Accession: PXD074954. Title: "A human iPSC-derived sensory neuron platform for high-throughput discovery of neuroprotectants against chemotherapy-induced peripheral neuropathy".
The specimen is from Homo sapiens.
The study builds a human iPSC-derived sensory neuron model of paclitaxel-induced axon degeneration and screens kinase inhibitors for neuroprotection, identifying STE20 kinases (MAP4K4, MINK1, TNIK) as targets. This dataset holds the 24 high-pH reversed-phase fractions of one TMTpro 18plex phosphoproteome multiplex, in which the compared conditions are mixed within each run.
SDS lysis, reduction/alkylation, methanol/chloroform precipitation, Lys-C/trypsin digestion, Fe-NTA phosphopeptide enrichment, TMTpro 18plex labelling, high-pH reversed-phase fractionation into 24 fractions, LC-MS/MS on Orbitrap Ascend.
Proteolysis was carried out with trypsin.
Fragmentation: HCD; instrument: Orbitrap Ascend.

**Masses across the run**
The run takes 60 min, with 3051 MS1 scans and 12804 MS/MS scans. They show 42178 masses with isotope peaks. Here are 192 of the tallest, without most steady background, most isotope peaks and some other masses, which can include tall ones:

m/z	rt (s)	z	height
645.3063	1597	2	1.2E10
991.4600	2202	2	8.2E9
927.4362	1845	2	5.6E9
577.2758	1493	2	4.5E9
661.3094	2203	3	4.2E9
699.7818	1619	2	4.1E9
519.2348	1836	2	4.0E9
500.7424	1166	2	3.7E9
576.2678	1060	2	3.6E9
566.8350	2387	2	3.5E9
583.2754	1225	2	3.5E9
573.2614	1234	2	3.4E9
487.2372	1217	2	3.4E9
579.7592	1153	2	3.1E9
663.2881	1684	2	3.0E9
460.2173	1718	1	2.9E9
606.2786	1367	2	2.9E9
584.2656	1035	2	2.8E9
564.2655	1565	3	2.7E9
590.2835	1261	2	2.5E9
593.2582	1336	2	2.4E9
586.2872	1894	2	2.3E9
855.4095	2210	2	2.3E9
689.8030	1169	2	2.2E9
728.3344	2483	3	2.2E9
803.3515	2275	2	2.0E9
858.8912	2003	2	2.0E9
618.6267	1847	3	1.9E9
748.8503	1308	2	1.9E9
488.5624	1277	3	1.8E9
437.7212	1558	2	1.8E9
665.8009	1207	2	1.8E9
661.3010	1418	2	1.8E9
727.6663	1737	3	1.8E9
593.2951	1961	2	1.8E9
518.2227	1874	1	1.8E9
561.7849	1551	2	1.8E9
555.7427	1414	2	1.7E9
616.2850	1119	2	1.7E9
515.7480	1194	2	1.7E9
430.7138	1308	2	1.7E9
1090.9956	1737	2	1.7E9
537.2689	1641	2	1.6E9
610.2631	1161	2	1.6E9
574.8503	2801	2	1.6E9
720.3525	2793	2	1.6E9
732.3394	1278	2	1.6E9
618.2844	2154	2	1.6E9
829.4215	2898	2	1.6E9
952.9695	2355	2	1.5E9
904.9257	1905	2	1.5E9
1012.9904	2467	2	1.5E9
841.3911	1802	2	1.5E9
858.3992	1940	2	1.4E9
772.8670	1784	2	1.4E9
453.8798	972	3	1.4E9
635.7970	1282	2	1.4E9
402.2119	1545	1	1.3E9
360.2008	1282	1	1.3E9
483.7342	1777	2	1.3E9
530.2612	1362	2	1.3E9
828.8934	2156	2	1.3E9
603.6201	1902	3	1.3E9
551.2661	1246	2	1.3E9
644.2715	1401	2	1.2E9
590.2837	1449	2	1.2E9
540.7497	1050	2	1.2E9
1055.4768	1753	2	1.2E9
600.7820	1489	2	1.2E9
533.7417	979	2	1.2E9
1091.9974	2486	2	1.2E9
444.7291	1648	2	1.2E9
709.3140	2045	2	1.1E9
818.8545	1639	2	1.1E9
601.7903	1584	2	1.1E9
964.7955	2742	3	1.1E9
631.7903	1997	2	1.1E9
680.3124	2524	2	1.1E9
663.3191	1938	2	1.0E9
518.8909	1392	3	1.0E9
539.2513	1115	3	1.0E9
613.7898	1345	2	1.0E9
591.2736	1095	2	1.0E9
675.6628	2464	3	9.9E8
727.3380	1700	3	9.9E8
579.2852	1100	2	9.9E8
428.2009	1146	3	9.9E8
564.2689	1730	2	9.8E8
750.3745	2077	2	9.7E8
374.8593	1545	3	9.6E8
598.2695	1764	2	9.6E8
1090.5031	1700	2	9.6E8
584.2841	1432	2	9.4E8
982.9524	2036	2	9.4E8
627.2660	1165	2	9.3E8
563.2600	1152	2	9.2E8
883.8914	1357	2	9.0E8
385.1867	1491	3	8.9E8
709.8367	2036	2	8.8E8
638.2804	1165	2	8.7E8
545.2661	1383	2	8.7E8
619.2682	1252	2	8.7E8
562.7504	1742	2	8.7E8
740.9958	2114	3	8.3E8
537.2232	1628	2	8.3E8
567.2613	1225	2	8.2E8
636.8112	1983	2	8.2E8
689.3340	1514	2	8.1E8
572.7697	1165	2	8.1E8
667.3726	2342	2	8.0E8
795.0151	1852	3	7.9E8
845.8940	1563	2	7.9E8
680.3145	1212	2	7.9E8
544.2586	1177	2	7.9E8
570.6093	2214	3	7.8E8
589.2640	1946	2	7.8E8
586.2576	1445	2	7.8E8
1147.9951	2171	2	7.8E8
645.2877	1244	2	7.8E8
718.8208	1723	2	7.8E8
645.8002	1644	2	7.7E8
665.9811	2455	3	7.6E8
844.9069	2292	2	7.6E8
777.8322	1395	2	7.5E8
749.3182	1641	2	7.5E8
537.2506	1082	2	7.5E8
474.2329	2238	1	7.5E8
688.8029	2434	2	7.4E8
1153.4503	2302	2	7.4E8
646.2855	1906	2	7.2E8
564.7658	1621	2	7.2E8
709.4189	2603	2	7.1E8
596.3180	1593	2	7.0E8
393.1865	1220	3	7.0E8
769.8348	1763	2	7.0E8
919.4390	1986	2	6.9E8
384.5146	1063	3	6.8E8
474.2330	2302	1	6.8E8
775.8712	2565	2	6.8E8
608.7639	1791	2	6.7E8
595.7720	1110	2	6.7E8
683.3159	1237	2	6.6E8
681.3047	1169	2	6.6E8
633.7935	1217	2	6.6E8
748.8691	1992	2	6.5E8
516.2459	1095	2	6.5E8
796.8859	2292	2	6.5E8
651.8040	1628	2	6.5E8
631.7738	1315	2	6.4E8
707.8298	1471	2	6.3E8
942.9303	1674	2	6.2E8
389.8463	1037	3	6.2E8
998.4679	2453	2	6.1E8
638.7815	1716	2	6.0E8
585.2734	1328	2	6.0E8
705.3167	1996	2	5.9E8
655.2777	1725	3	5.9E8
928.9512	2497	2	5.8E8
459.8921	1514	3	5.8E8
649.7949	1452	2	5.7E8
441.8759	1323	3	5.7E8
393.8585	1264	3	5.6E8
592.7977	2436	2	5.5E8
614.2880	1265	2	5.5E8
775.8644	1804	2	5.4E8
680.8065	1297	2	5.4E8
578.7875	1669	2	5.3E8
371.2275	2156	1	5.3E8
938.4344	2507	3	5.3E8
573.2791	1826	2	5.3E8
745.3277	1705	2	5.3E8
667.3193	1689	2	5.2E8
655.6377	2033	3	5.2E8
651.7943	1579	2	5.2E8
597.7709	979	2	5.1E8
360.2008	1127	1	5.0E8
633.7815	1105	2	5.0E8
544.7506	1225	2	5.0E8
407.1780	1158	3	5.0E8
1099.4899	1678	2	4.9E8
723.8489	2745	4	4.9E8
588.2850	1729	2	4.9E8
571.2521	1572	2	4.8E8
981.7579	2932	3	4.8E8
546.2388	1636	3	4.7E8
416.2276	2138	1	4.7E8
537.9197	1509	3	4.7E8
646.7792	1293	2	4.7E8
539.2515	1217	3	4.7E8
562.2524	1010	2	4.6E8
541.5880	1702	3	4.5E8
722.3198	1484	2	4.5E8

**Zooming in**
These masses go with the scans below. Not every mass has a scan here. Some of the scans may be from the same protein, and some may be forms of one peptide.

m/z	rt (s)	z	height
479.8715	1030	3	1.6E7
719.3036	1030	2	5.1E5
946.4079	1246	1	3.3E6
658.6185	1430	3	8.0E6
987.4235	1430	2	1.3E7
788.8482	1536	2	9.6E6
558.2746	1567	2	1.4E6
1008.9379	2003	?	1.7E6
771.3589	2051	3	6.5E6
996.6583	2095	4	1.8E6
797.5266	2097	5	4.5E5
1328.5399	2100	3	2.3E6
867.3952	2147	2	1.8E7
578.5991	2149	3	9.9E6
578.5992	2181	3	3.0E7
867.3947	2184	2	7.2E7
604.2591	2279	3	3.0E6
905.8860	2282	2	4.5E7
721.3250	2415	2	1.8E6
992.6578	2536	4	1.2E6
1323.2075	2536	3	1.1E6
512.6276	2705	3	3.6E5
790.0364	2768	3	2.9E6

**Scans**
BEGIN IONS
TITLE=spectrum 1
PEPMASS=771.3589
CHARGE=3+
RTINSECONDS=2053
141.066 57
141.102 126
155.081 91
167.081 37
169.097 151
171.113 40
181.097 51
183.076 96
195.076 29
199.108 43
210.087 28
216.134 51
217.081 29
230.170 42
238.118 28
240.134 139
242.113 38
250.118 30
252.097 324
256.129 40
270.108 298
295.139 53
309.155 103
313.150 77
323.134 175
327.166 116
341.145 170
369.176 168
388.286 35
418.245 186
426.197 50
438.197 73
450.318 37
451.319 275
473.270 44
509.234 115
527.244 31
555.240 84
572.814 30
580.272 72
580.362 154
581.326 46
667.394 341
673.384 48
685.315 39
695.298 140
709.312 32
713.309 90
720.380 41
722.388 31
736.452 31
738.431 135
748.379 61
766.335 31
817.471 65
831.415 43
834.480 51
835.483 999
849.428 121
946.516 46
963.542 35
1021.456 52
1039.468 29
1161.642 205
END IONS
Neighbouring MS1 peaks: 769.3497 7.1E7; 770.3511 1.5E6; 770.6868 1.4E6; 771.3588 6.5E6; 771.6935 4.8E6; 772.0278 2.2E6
Annotation: y1 +K(tmtpro) 451.319 | y2 +E 580.362 | y3 +S 667.394 | y4 +A 738.431 | y5 +P 835.483 | y5++ 418.245 | y6 +Q 963.542 | y8 +PT 1161.642 | y8++ 581.326 | y5-H2O 817.471 | y6-NH3 946.516 | y6-H2O++ 473.270 | y8-NH3++ 572.814 | b2-H2O 183.076 | b3-H3PO4 270.108 | b4-H3PO4 341.145 | b5-H3PO4 438.197 | b6-H3PO4 509.234 | b7-H3PO4 580.272 | b8-H3PO4 709.312 | b9-H3PO4 766.335 | int(AP-CO) 141.102 | int(AP) 169.097 | int(TP-CO) 171.113 | int(TP-H2O) 181.097 | int(TP) 199.108 | int(SE) 217.081 | int(GTP-H2O) 238.118 | int(APA) 240.134 | int(GTP) 256.129 | int(PTQ-H2O) 309.155 | int(PTQ) 327.166 | int(PAAE) 369.176 | int(PAAEG) 426.197 | int(PAAEGE) 555.240
Interpretation: (ac)-SAS(ph)APAAEGEGTPTQPASEK(tmtpro) [0.65] or (ac)-S(ph)ASAPAAEGEGTPTQPASEK(tmtpro) [0.25] or (ac)-SASAPAAEGEGT(ph)PTQPASEK(tmtpro) [0.10]
The doubt is over which residue is modified.
Protein: Protein DEK (DEK, P35659)

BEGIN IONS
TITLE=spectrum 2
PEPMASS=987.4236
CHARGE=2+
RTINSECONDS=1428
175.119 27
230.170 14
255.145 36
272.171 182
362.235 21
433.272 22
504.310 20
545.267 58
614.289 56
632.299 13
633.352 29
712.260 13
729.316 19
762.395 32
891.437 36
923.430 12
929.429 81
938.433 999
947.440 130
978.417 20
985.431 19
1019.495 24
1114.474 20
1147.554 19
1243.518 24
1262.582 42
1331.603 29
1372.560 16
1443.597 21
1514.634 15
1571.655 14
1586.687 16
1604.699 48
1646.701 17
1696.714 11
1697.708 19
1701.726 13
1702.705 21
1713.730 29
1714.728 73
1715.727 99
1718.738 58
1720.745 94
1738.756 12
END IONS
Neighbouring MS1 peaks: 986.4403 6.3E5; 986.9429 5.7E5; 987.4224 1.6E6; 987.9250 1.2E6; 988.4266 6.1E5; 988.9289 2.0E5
Annotation: y1 +R 175.119 | y2 +P 272.171 | y5 +GSE 545.267 | y6 +S(ph) 712.260 | b1 +(tmtpro)-G 362.235 | b2 +A 433.272 | b3 +A 504.310 | b4 +E 633.352 | b5 +E 762.395 | b6 +E 891.437 | b7 +Q 1019.495 | b8 +Q 1147.554 | b9 +D 1262.582 | y2-NH3 255.145 | y6-H3PO4 614.289 | y7-H3PO4 729.316 | y9-H3PO4 985.431 | y10-H3PO4 1114.474 | y11-H3PO4 1243.518 | y12-H3PO4 1372.560 | y13-H3PO4 1443.597 | y14-H3PO4 1514.634 | b10-H3PO4 1331.603 | b13-H3PO4 1604.699 | p-H3PO4++ 938.433 | p-H2O++ 978.417
Interpretation: (tmtpro)-GAAEEEQQDS(ph)GSEPR [0.95]
Protein: Probable ATP-dependent RNA helicase DDX41 (DDX41, Q9UJV9)

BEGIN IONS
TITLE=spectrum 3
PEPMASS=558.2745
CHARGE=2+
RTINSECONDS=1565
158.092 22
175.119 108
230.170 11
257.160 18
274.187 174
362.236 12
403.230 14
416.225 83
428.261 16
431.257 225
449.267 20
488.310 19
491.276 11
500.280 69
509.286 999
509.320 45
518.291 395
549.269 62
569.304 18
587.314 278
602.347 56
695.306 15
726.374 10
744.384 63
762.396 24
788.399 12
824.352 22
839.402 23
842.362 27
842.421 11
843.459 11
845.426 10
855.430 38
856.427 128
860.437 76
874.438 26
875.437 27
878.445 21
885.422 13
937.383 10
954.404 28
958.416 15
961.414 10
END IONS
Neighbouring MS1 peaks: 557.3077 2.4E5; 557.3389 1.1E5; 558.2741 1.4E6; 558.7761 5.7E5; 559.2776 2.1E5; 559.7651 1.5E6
Annotation: y1 +R 175.119 | y2 +V 274.187 | y3 +E 403.230 | y5 +PS 587.314 | b1 +(tmtpro)-G 362.236 | b5 842.362 | y1-NH3 158.092 | y2-NH3 257.160 | y5-H2O 569.304 | b2-H3PO4 431.257 | b4-H2O 695.306 | b5-H3PO4 744.384 | b5-H2O 824.352 | b6-H3PO4 843.459 | p-H3PO4++ 509.286 | p-H2O++ 549.269
Interpretation: (tmtpro)-GS(ph)PSEVR [0.99]
Protein: Serine/threonine-protein kinase DCLK1 (DCLK1, O15075)

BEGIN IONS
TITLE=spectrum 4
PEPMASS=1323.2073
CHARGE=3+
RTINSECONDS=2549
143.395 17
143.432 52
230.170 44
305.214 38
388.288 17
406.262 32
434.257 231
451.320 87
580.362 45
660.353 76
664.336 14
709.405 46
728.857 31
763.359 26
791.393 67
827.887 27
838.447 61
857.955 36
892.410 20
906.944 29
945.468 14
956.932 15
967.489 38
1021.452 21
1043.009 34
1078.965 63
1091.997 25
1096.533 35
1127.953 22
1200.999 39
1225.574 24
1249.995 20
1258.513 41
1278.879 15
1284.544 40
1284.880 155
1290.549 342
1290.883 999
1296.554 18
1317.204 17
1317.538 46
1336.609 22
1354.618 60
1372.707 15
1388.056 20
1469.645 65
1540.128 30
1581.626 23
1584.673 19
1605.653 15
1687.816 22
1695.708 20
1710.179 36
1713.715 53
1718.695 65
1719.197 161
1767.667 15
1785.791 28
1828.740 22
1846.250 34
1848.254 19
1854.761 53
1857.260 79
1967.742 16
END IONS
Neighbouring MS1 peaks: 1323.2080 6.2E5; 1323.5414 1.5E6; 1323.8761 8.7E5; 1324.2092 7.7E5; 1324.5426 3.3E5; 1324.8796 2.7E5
Annotation: y1 +K(tmtpro) 451.320 | y2 +E 580.362 | y3 +E 709.405 | y4 +E 838.447 | y5 +E 967.489 | y6 +E 1096.533 | y7 +E 1225.574 | y8 +E 1354.618 | y9 +D 1469.645 | y10 +D 1584.673 | y11 +E 1713.715 | y12 +D 1828.740 | b1 +(tmtpro)-E 434.257 | b3 +PE 660.353 | b4 +M 791.393 | b6 +PG 945.468 | b9++ +PRE 664.336 | b10++ +E 728.857 | b16++ 1127.953 | b18++ +ED 1249.995 | y8-H2O 1336.609 | y11-H2O 1695.708 | y23-H3PO4++ 1540.128 | y24-H3PO4++ 1605.653 | y26-H3PO4++ 1718.695 | b12-H3PO4++ 827.887 | b13-H3PO4++ 892.410 | b14-H3PO4++ 956.932 | b15-H3PO4++ 1021.452 | b16-H3PO4++ 1078.965 | b18-H3PO4++ 1200.999 | b19-H3PO4++ 1258.513 | a1 406.262 | p-H3PO4+++ 1290.549 | p-H2O+++ 1317.204 | p-NH3+++ 1317.538 | tag ion 305.214 | p-H3PO4+++ isotope 1290.883 | y26-H3PO4++ isotope 1719.197
Interpretation: (tmtpro)-EPEMPGPREES(ph)EEEEDEDDEEEEEEEK(tmtpro) [0.99]
Protein: Protein DEK (DEK, P35659)

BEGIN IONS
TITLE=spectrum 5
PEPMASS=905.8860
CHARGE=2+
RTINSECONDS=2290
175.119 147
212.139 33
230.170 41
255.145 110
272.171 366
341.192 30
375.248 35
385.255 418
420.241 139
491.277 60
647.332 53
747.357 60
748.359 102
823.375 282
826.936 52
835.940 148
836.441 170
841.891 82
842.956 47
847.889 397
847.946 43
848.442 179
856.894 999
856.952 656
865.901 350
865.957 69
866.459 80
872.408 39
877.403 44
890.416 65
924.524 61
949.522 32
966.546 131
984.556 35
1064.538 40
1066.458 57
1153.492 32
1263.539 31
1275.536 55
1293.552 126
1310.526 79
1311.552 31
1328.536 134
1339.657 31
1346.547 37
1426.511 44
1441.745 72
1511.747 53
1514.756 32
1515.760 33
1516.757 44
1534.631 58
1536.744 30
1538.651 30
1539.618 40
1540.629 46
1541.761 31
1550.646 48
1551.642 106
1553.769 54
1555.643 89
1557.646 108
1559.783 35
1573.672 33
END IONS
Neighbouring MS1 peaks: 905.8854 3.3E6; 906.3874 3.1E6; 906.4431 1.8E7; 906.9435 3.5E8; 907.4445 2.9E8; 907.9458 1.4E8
Annotation: y1 +R 175.119 | y2 +P 272.171 | y3 +I 385.255 | y6 +C(cam)YD 823.375 | y8 +QD 1066.458 | y9 +S 1153.492 | b1 +(tmtpro)-D 420.241 | b2 +A 491.277 | b9 1426.511 | y2-NH3 255.145 | y11-H3PO4 1293.552 | b4-H3PO4 647.332 | b6-H3PO4 890.416 | b9-H3PO4 1328.536 | p-H3PO4++ 856.894
Interpretation: (tmtpro)-DAS(ph)SQDC(cam)YDIPR [0.90] or (tmtpro)-DASS(ph)QDC(cam)YDIPR [0.10]
The doubt is over which residue is modified.
Protein: GRB2-associated-binding protein 1 (GAB1, Q13480)

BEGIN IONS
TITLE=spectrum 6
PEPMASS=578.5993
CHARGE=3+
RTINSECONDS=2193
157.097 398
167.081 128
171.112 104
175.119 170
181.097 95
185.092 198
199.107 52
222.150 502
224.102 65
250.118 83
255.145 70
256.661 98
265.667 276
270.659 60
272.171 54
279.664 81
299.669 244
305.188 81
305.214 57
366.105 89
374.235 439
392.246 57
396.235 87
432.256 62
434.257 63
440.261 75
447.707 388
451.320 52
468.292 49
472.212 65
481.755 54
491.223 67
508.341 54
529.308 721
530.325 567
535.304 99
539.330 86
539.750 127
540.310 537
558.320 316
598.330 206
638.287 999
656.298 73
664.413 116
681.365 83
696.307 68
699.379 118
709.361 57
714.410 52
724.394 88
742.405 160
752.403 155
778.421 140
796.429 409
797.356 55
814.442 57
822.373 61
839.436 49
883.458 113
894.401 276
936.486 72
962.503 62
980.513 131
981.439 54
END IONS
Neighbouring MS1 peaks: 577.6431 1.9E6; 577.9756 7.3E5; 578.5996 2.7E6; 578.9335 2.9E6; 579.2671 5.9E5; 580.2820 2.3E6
Annotation: y1 +R 175.119 | y4 +GSL 432.256 | y5 +P 529.308 | y6 +S(ph) 696.307 | y7 +T 797.356 | y8 +P 894.401 | y8++ 447.707 | y9 +S 981.439 | y9++ 491.223 | y10++ +P 539.750 | b1 +(tmtpro)-S(ph) 472.212 | b3 +PS 656.298 | y6-H3PO4 598.330 | y6-H3PO4++ 299.669 | y7-H3PO4 699.379 | y8-H3PO4 796.429 | y9-H3PO4 883.458 | y10-H3PO4 980.513 | b3-H3PO4 558.320 | b3-H2O 638.287 | b5-H3PO4 742.405 | b5-H2O 822.373 | int(PS-CO) 157.097 | int(PS-H2O) 167.081 | int(PT-CO) 171.112 | int(PT-H2O) 181.097 | int(PS) 185.092 | int(PT) 199.107 | int(PTS(ph)) 366.105 | tag ion 305.214
Interpretation: (tmtpro)-S(ph)PSPSPTS(ph)PGSLR [0.95]
Protein: Serine/threonine-protein kinase DCLK1 (DCLK1, O15075)

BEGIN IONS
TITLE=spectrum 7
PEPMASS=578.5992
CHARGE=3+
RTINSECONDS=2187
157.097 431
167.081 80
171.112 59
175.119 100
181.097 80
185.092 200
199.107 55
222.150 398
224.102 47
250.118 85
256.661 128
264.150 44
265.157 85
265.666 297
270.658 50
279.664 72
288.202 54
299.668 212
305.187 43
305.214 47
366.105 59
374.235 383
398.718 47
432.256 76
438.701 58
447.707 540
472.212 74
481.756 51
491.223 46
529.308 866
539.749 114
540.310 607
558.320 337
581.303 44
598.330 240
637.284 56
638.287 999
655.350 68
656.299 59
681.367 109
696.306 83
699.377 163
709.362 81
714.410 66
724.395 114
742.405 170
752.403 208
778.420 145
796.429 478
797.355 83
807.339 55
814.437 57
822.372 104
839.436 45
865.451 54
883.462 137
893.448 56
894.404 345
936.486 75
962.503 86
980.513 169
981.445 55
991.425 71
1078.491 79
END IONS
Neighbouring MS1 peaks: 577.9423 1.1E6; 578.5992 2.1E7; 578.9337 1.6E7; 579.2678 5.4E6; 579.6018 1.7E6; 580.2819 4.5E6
Same precursor as scan 6 and at about the same time. Shared peaks include that scan's y5, y6, y7, y8, y8++, y9, y9++ and y10++.
Annotation: y1 +R 175.119 | y2 +L 288.202 | y4 +GS 432.256 | y5 +P 529.308 | y5++ 265.157 | y6 +S(ph) 696.306 | y7 +T 797.355 | y8 +P 894.404 | y8++ 447.707 | y9 +S 981.445 | y9++ 491.223 | y10 +P 1078.491 | y10++ 539.749 | b1 +(tmtpro)-S(ph) 472.212 | b3 +PS 656.299 | y6-H3PO4 598.330 | y6-H3PO4++ 299.668 | y7-H3PO4 699.377 | y8-H3PO4 796.429 | y8-H3PO4++ 398.718 | y8-H2O++ 438.701 | y9-H3PO4 883.462 | y10-H3PO4 980.513 | b3-H3PO4 558.320 | b3-H2O 638.287 | b5-H3PO4 742.405 | b5-H2O 822.372 | int(PS-CO) 157.097 | int(PS-H2O) 167.081 | int(PT-CO) 171.112 | int(PT-H2O) 181.097 | int(PS) 185.092 | int(PT) 199.107 | int(PTS(ph)) 366.105 | tag ion 305.214
Interpretation: (tmtpro)-S(ph)PSPSPTS(ph)PGSLR [0.99]
Protein: Serine/threonine-protein kinase DCLK1 (DCLK1, O15075)

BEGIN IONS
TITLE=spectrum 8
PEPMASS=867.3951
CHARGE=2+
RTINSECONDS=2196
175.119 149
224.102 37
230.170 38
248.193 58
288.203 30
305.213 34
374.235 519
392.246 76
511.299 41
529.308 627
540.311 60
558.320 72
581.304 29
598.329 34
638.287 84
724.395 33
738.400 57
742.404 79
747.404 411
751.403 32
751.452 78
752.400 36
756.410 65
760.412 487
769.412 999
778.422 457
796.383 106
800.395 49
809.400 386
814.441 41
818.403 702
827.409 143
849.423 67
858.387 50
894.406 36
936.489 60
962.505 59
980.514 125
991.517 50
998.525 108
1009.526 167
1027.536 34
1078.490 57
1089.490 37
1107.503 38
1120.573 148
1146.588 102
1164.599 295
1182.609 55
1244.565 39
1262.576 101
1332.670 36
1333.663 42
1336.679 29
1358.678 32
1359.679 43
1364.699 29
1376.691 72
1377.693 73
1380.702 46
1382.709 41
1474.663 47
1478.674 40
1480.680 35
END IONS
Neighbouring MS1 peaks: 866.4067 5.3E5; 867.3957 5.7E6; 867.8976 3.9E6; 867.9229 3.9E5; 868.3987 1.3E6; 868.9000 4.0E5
The same neutral mass as scan 7, at another charge and at about the same time. The peaks in common include scan 7's y1, y2, y5, y8 and y10.
Annotation: y1 +R 175.119 | y2 +L 288.203 | y5 +PGS 529.308 | y8 +PTS(ph) 894.406 | y10 +PS 1078.490 | y12 +PS 1262.576 | y5-H2O 511.299 | y6-H3PO4 598.329 | y10-H3PO4 980.514 | y12-H3PO4 1164.599 | y12-H2O 1244.565 | b3-H3PO4 558.320 | b3-H2O 638.287 | b5-H3PO4 742.404 | b8-H3PO4 1107.503 | p-H3PO4++ 818.403 | p-H2O++ 858.387 | tag ion 305.213
Interpretation: (tmtpro)-S(ph)PSPSPTS(ph)PGSLR [0.95]
Protein: Serine/threonine-protein kinase DCLK1 (DCLK1, O15075)

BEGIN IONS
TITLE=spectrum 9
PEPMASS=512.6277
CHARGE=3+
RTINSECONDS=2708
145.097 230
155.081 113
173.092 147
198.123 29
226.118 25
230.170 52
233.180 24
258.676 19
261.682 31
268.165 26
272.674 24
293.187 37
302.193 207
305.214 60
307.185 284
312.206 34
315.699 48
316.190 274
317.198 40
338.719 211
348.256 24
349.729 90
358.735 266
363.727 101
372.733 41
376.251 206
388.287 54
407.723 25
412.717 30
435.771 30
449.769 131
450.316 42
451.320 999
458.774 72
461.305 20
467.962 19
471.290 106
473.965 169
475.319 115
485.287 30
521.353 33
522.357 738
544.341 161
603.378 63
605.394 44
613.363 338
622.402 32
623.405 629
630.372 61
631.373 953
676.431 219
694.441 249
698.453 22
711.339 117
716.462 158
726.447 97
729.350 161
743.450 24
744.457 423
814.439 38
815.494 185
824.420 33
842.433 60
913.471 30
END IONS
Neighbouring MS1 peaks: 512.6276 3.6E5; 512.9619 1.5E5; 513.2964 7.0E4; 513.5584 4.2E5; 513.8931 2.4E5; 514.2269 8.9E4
Annotation: y1 +K(tmtpro) 451.320 | y2 +A 522.357 | y2++ 261.682 | y3 +T 623.405 | y3++ 312.206 | y4 +A 694.441 | b1 +(tmtpro)-A 376.251 | b2 +V 475.319 | b4 +S(ph)S 729.350 | b5 +L 842.433 | b6 +A 913.471 | y3-H2O 605.394 | y4-H2O 676.431 | y4-H2O++ 338.719 | b3-H3PO4 544.341 | b4-H3PO4 631.373 | b4-H2O 711.339 | b5-H3PO4 744.457 | b5-H2O 824.420 | b6-H3PO4 815.494 | a1 348.256 | a5 814.439 | int(AT-CO) 145.097 | int(AT-H2O) 155.081 | int(AT) 173.092 | tag ion 305.214
Interpretation: (tmtpro)-AVS(ph)SLATAK(tmtpro) [0.98]
Protein: Serine/threonine-protein kinase DCLK1 (DCLK1, O15075)

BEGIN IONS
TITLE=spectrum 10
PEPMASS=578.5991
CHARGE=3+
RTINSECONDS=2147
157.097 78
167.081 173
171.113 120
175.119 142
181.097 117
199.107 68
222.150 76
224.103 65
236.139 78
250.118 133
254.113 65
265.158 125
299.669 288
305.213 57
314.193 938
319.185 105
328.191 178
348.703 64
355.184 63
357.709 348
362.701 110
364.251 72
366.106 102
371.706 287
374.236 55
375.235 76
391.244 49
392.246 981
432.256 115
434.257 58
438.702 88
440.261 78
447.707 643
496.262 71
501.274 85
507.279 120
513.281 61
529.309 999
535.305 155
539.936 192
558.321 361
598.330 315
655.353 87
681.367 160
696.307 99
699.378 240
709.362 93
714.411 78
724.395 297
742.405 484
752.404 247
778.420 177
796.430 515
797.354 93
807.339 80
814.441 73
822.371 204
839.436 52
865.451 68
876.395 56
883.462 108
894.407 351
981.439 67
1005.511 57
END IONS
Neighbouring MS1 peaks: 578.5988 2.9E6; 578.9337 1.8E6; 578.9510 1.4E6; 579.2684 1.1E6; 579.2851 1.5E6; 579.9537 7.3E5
Same neutral mass as scan 8, in a different charge state. A modification may sit on another residue here, which would move the fragments between the two sites. The peaks in common include that scan's y1, y5 and y8.
Annotation: y1 +R 175.119 | y3 +SL 375.235 | y4 +G 432.256 | y5 +P 529.309 | y5++ 265.158 | y6 +S(ph) 696.307 | y7 +T 797.354 | y8 +P 894.407 | y8++ 447.707 | y9 +S 981.439 | b1 +(tmtpro)-S 392.246 | y6-H3PO4 598.330 | y6-H3PO4++ 299.669 | y7-H3PO4 699.378 | y8-H3PO4 796.430 | y8-H2O 876.395 | y8-H2O++ 438.702 | y9-H3PO4 883.462 | b3-H3PO4 558.321 | b5-H3PO4 742.405 | b5-H2O 822.371 | a1 364.251 | int(PT-CO) 171.113 | int(PT-H2O) 181.097 | int(PT) 199.107 | int(PTS(ph)) 366.106 | tag ion 305.213
Interpretation: (tmtpro)-SPS(ph)PSPTS(ph)PGSLR [0.95]
Protein: Serine/threonine-protein kinase DCLK1 (DCLK1, O15075)

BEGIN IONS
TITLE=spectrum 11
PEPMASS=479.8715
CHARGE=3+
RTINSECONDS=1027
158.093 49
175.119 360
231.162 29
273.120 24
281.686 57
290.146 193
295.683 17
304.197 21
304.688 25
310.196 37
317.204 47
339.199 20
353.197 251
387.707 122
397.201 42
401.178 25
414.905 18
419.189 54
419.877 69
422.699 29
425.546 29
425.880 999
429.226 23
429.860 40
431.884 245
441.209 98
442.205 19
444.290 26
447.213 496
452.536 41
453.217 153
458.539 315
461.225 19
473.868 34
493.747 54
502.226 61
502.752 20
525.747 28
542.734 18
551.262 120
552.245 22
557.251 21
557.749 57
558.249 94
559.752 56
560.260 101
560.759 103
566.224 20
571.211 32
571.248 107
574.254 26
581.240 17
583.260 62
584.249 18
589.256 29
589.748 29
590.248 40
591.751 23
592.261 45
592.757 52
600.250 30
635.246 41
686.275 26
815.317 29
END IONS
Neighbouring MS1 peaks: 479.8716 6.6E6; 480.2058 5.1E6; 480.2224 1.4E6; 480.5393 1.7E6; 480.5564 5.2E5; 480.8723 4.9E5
Annotation: y1 +R 175.119 | y2 +D 290.146 | y3 +E 419.189 | y4 +M(ox) 566.224 | b1++ +(tmtpro)-R 231.162 | b2++ +E 295.683 | b3++ +D 353.197 | y1-NH3 158.093 | y2-NH3 273.120 | y3-H2O 401.178 | y4-CH4SO 502.226 | y5-H3PO4 635.246 | b4-H3PO4++ 387.707 | b5-H3PO4++ 461.225 | b6-H3PO4++ 525.747 | b7-H3PO4++ 583.260 | p-H3PO4+++ 447.213 | p-CH4SO+++ 458.539 | p-H2O+++ 473.868
Interpretation: (tmtpro)-REDS(ph)M(ox)EDR [0.99]
Protein: Cyclin-dependent kinase 11A (CDK11A, Q9UQ88) (or a close relative)

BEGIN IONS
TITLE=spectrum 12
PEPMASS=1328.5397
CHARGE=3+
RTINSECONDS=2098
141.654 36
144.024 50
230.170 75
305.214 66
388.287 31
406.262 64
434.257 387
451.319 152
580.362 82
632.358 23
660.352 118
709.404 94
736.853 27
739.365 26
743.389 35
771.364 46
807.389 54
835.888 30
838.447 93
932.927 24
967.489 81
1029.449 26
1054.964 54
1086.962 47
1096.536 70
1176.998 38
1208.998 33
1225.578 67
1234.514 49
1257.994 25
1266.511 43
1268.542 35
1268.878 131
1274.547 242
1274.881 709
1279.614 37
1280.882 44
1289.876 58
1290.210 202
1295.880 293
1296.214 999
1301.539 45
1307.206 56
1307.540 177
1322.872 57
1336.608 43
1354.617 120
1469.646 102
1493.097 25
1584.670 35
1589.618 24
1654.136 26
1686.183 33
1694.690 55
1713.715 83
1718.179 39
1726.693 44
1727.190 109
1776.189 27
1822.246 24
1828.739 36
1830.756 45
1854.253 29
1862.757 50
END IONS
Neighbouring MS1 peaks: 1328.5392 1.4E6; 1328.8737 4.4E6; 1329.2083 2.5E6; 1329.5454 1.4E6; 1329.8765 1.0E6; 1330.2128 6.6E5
Relative to scan 4, the neutral mass is about 16.00 Da heavier. Recurring here: that scan's y5, y6, y7, y8, y9, y10, y11 and y12. Moved by the same mass, divided by the ion's charge: scan 4's b4 to 807.389, b10++ to 736.853, b18++ to 1257.994.
Annotation: y1 +K(tmtpro) 451.319 | y2 +E 580.362 | y3 +E 709.404 | y4 +E 838.447 | y5 +E 967.489 | y6 +E 1096.536 | y7 +E 1225.578 | y8 +E 1354.617 | y9 +D 1469.646 | y10 +D 1584.670 | y11 +E 1713.715 | y12 +D 1828.739 | b1 +(tmtpro)-E 434.257 | b3 +PE 660.352 | b4 +M(ox) 807.389 | b10++ 736.853 | b18++ 1257.994 | y8-H2O 1336.608 | y26-H3PO4++ 1726.693 | b4-CH4SO 743.389 | b11-H3PO4++ 771.364 | b12-H3PO4++ 835.888 | b15-H3PO4++ 1029.449 | b16-H3PO4++ 1086.962 | b18-H3PO4++ 1208.998 | b19-H3PO4++ 1266.511 | a1 406.262 | a3 632.358 | p-H3PO4+++ 1295.880 | p-CH4SO+++ 1307.206 | p-NH3+++ 1322.872 | tag ion 305.214 | p-H3PO4+++ isotope 1296.214 | p-CH4SO+++ isotope 1307.540 | y26-H3PO4++ isotope 1727.190
Interpretation: (tmtpro)-EPEM(ox)PGPREES(ph)EEEEDEDDEEEEEEEK(tmtpro) [0.99]
Protein: Protein DEK (DEK, P35659)

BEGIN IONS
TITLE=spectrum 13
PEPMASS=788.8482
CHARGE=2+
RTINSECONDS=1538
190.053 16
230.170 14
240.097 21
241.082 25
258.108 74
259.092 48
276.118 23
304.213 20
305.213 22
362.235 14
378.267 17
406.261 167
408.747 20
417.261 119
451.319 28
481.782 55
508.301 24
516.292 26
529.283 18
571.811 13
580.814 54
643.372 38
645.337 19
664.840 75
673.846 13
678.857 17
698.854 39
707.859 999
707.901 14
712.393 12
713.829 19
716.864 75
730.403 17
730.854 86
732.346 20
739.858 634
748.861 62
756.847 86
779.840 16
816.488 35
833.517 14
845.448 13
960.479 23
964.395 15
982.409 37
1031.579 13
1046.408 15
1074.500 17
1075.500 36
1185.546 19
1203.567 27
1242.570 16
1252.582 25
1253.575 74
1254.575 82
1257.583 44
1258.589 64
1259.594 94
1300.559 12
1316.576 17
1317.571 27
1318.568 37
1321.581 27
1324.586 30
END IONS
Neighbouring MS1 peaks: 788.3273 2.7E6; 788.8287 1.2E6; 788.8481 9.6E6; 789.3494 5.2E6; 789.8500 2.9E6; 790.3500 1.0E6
Annotation: y1 +K(tmtpro) 451.319 | y4 +PER 833.517 | y4++ 417.261 | y5++ +E 481.782 | y7 +ES(ph) 1258.589 | b1 +(ac)-M(ox) 190.053 | y4-NH3 816.488 | y4-NH3++ 408.747 | y6-H3PO4 1031.579 | y6-H3PO4++ 516.292 | y7-H3PO4++ 580.814 | y8-H3PO4++ 645.337 | p-H3PO4++ 739.858 | p-CH4SO++ 756.847 | p-H2O++ 779.840 | tag ion 305.213 | y7 isotope 1259.594
Interpretation: (ac)-M(ox)EES(ph)EPERK(tmtpro) [0.85] or something unlisted [0.15]
Protein: Probable ATP-dependent RNA helicase DDX41 (DDX41, Q9UJV9)

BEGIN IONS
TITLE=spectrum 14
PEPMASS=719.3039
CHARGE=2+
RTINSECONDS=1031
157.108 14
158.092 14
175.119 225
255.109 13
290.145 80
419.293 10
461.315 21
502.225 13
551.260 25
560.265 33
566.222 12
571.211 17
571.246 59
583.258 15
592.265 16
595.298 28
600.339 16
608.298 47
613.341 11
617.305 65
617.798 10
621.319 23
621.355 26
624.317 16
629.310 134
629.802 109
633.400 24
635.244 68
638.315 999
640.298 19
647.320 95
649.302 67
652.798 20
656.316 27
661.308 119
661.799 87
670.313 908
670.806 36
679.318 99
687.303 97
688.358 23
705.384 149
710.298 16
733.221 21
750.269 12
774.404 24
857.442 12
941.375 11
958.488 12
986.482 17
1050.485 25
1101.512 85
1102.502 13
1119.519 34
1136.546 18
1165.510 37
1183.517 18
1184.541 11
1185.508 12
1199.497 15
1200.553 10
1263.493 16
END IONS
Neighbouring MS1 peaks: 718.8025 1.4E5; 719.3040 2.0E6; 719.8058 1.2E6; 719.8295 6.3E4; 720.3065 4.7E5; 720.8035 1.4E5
Same neutral mass as scan 11, in a different charge state and at about the same time. The peaks in common include scan 11's y1, y2 and y4.
Annotation: y1 +R 175.119 | y2 +D 290.145 | y4 +M(ox)E 566.222 | y5 +S(ph) 733.221 | b1 +(tmtpro)-R 461.315 | b3 +ED 705.384 | b7 1263.493 | y1-H2O 157.108 | y1-NH3 158.092 | y4-CH4SO 502.225 | y5-H3PO4 635.244 | y6-H3PO4 750.269 | b3-NH3 688.358 | b4-H3PO4 774.404 | b6-H3PO4 1050.485 | b7-H3PO4 1165.510 | b7-H3PO4++ 583.258 | p-H3PO4++ 670.313 | p-CH4SO++ 687.303 | p-H2O++ 710.298
Interpretation: (tmtpro)-REDS(ph)M(ox)EDR [0.99]
Protein: Cyclin-dependent kinase 11A (CDK11A, Q9UQ88) (or a close relative)

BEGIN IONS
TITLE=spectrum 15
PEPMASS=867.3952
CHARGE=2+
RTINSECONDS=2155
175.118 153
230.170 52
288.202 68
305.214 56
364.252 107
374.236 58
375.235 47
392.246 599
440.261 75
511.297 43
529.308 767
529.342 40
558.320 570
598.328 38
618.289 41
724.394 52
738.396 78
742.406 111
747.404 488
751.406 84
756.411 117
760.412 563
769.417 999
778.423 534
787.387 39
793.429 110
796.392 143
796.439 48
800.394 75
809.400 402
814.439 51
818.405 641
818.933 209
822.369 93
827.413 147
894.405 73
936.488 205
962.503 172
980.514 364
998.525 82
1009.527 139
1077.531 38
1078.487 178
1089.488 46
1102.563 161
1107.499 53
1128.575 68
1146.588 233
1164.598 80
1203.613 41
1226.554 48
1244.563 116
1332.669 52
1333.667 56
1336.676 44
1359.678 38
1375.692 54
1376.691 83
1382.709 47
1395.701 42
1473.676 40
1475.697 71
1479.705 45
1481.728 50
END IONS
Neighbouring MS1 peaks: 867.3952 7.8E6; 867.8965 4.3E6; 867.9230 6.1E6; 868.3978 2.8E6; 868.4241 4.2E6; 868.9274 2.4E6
Same neutral mass as scan 7, in a different charge state. A modification may sit on another residue here, which would move the fragments between the two sites. The peaks in common include that scan's y1, y2, y5, y8 and y10.
Annotation: y1 +R 175.118 | y2 +L 288.202 | y3 +S 375.235 | y5 +PG 529.308 | y8 +PTS(ph) 894.405 | y10 +PS 1078.487 | b1 +(tmtpro)-S 392.246 | y5-H2O 511.297 | y6-H3PO4 598.328 | y10-H3PO4 980.514 | y12-H3PO4 1244.563 | b3-H3PO4 558.320 | b5-H3PO4 742.406 | b5-H2O 822.369 | b8-H3PO4 1107.499 | a1 364.252 | p-H3PO4++ 818.405 | tag ion 305.214
Interpretation: (tmtpro)-SPS(ph)PSPTS(ph)PGSLR [0.95]
Protein: Serine/threonine-protein kinase DCLK1 (DCLK1, O15075)

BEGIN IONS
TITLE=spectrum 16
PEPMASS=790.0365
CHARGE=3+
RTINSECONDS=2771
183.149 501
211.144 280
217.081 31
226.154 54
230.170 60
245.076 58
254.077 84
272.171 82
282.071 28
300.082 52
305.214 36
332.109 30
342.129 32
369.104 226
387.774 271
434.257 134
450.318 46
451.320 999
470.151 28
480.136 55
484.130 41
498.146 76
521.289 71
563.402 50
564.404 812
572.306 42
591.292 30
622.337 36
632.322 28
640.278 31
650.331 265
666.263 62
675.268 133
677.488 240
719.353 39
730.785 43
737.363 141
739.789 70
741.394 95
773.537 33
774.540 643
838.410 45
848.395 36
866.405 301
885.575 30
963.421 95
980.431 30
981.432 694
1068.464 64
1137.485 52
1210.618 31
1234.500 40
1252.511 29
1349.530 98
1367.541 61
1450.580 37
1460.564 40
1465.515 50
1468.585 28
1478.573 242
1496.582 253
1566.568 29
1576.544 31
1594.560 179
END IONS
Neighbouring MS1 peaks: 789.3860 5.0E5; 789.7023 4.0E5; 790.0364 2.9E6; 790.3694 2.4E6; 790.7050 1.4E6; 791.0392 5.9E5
Annotation: y1 +K(tmtpro) 451.320 | y2 +I 564.404 | y3 +L 677.488 | y4 +P 774.540 | y4++ 387.774 | b1 +(tmtpro)-E 434.257 | b2 +S 521.289 | b3 +E 650.331 | b4 +S 737.363 | b5 +E 866.405 | b6 +D 981.432 | b7 +S 1068.464 | b10 +S(ph)DD 1465.515 | b11 +E 1594.560 | y5-H2O 885.575 | b3-H2O 632.322 | b4-H2O 719.353 | b5-H2O 848.395 | b6-H2O 963.421 | b8-H3PO4 1137.485 | b9-H3PO4 1252.511 | b10-H3PO4 1367.541 | b11-H3PO4 1496.582 | b11-H2O 1576.544 | a3 622.337 | a5 838.410 | a11 1566.568 | int(PL-CO) 183.149 | int(PL) 211.144 | int(SE) 217.081 | int(ED) 245.076 | int(SED) 332.109 | int(DEP) 342.129 | tag ion 305.214
Interpretation: (tmtpro)-ESESEDSS(ph)DDEPLIK(tmtpro) [0.95]
Protein: Protein DEK (DEK, P35659)

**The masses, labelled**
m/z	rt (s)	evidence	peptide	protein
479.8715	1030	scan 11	(tmtpro)-REDS(ph)M(ox)EDR	CDK11A (or a close relative)
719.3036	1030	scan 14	(tmtpro)-REDS(ph)M(ox)EDR	CDK11A (or a close relative)
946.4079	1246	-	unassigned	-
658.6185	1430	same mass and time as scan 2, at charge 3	(tmtpro)-GAAEEEQQDS(ph)GSEPR	DDX41
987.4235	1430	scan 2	(tmtpro)-GAAEEEQQDS(ph)GSEPR	DDX41
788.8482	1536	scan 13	(ac)-M(ox)EES(ph)EPERK(tmtpro)	DDX41
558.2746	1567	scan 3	(tmtpro)-GS(ph)PSEVR	DCLK1
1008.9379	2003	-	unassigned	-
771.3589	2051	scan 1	(ac)-SAS(ph)APAAEGEGTPTQPASEK(tmtpro) (site uncertain)	DEK
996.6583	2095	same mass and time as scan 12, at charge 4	(tmtpro)-EPEM(ox)PGPREES(ph)EEEEDEDDEEEEEEEK(tmtpro)	DEK
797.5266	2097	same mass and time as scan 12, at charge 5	(tmtpro)-EPEM(ox)PGPREES(ph)EEEEDEDDEEEEEEEK(tmtpro)	DEK
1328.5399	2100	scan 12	(tmtpro)-EPEM(ox)PGPREES(ph)EEEEDEDDEEEEEEEK(tmtpro)	DEK
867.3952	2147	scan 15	(tmtpro)-SPS(ph)PSPTS(ph)PGSLR	DCLK1
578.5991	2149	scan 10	(tmtpro)-SPS(ph)PSPTS(ph)PGSLR	DCLK1
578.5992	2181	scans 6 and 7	(tmtpro)-S(ph)PSPSPTS(ph)PGSLR	DCLK1
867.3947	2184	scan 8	(tmtpro)-S(ph)PSPSPTS(ph)PGSLR	DCLK1
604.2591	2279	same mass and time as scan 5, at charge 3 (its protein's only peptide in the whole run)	(tmtpro)-DAS(ph)SQDC(cam)YDIPR (site uncertain)	GAB1 (rests on one peptide)
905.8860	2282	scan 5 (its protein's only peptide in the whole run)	(tmtpro)-DAS(ph)SQDC(cam)YDIPR (site uncertain)	GAB1 (rests on one peptide)
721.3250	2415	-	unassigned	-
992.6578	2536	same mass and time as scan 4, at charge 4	(tmtpro)-EPEMPGPREES(ph)EEEEDEDDEEEEEEEK(tmtpro)	DEK
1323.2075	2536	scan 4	(tmtpro)-EPEMPGPREES(ph)EEEEDEDDEEEEEEEK(tmtpro)	DEK
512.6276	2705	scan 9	(tmtpro)-AVS(ph)SLATAK(tmtpro)	DCLK1
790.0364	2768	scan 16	(tmtpro)-ESESEDSS(ph)DDEPLIK(tmtpro)	DEK

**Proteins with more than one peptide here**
- Scans 1, 4, 12 and 16: 3 peptides of Protein DEK (DEK, P35659). These scans cover residues 2-48 and 300-314 of its 375 residues.
- Scans 2 and 13: 2 peptides of Probable ATP-dependent RNA helicase DDX41 (DDX41, Q9UJV9). These scans cover residues 1-9 and 57-71 of its 622 residues.
- Scans 3, 6, 7, 8, 9, 10 and 15: 3 peptides of Serine/threonine-protein kinase DCLK1 (DCLK1, O15075). These scans cover residues 162-177 and 330-342 of its 740 residues.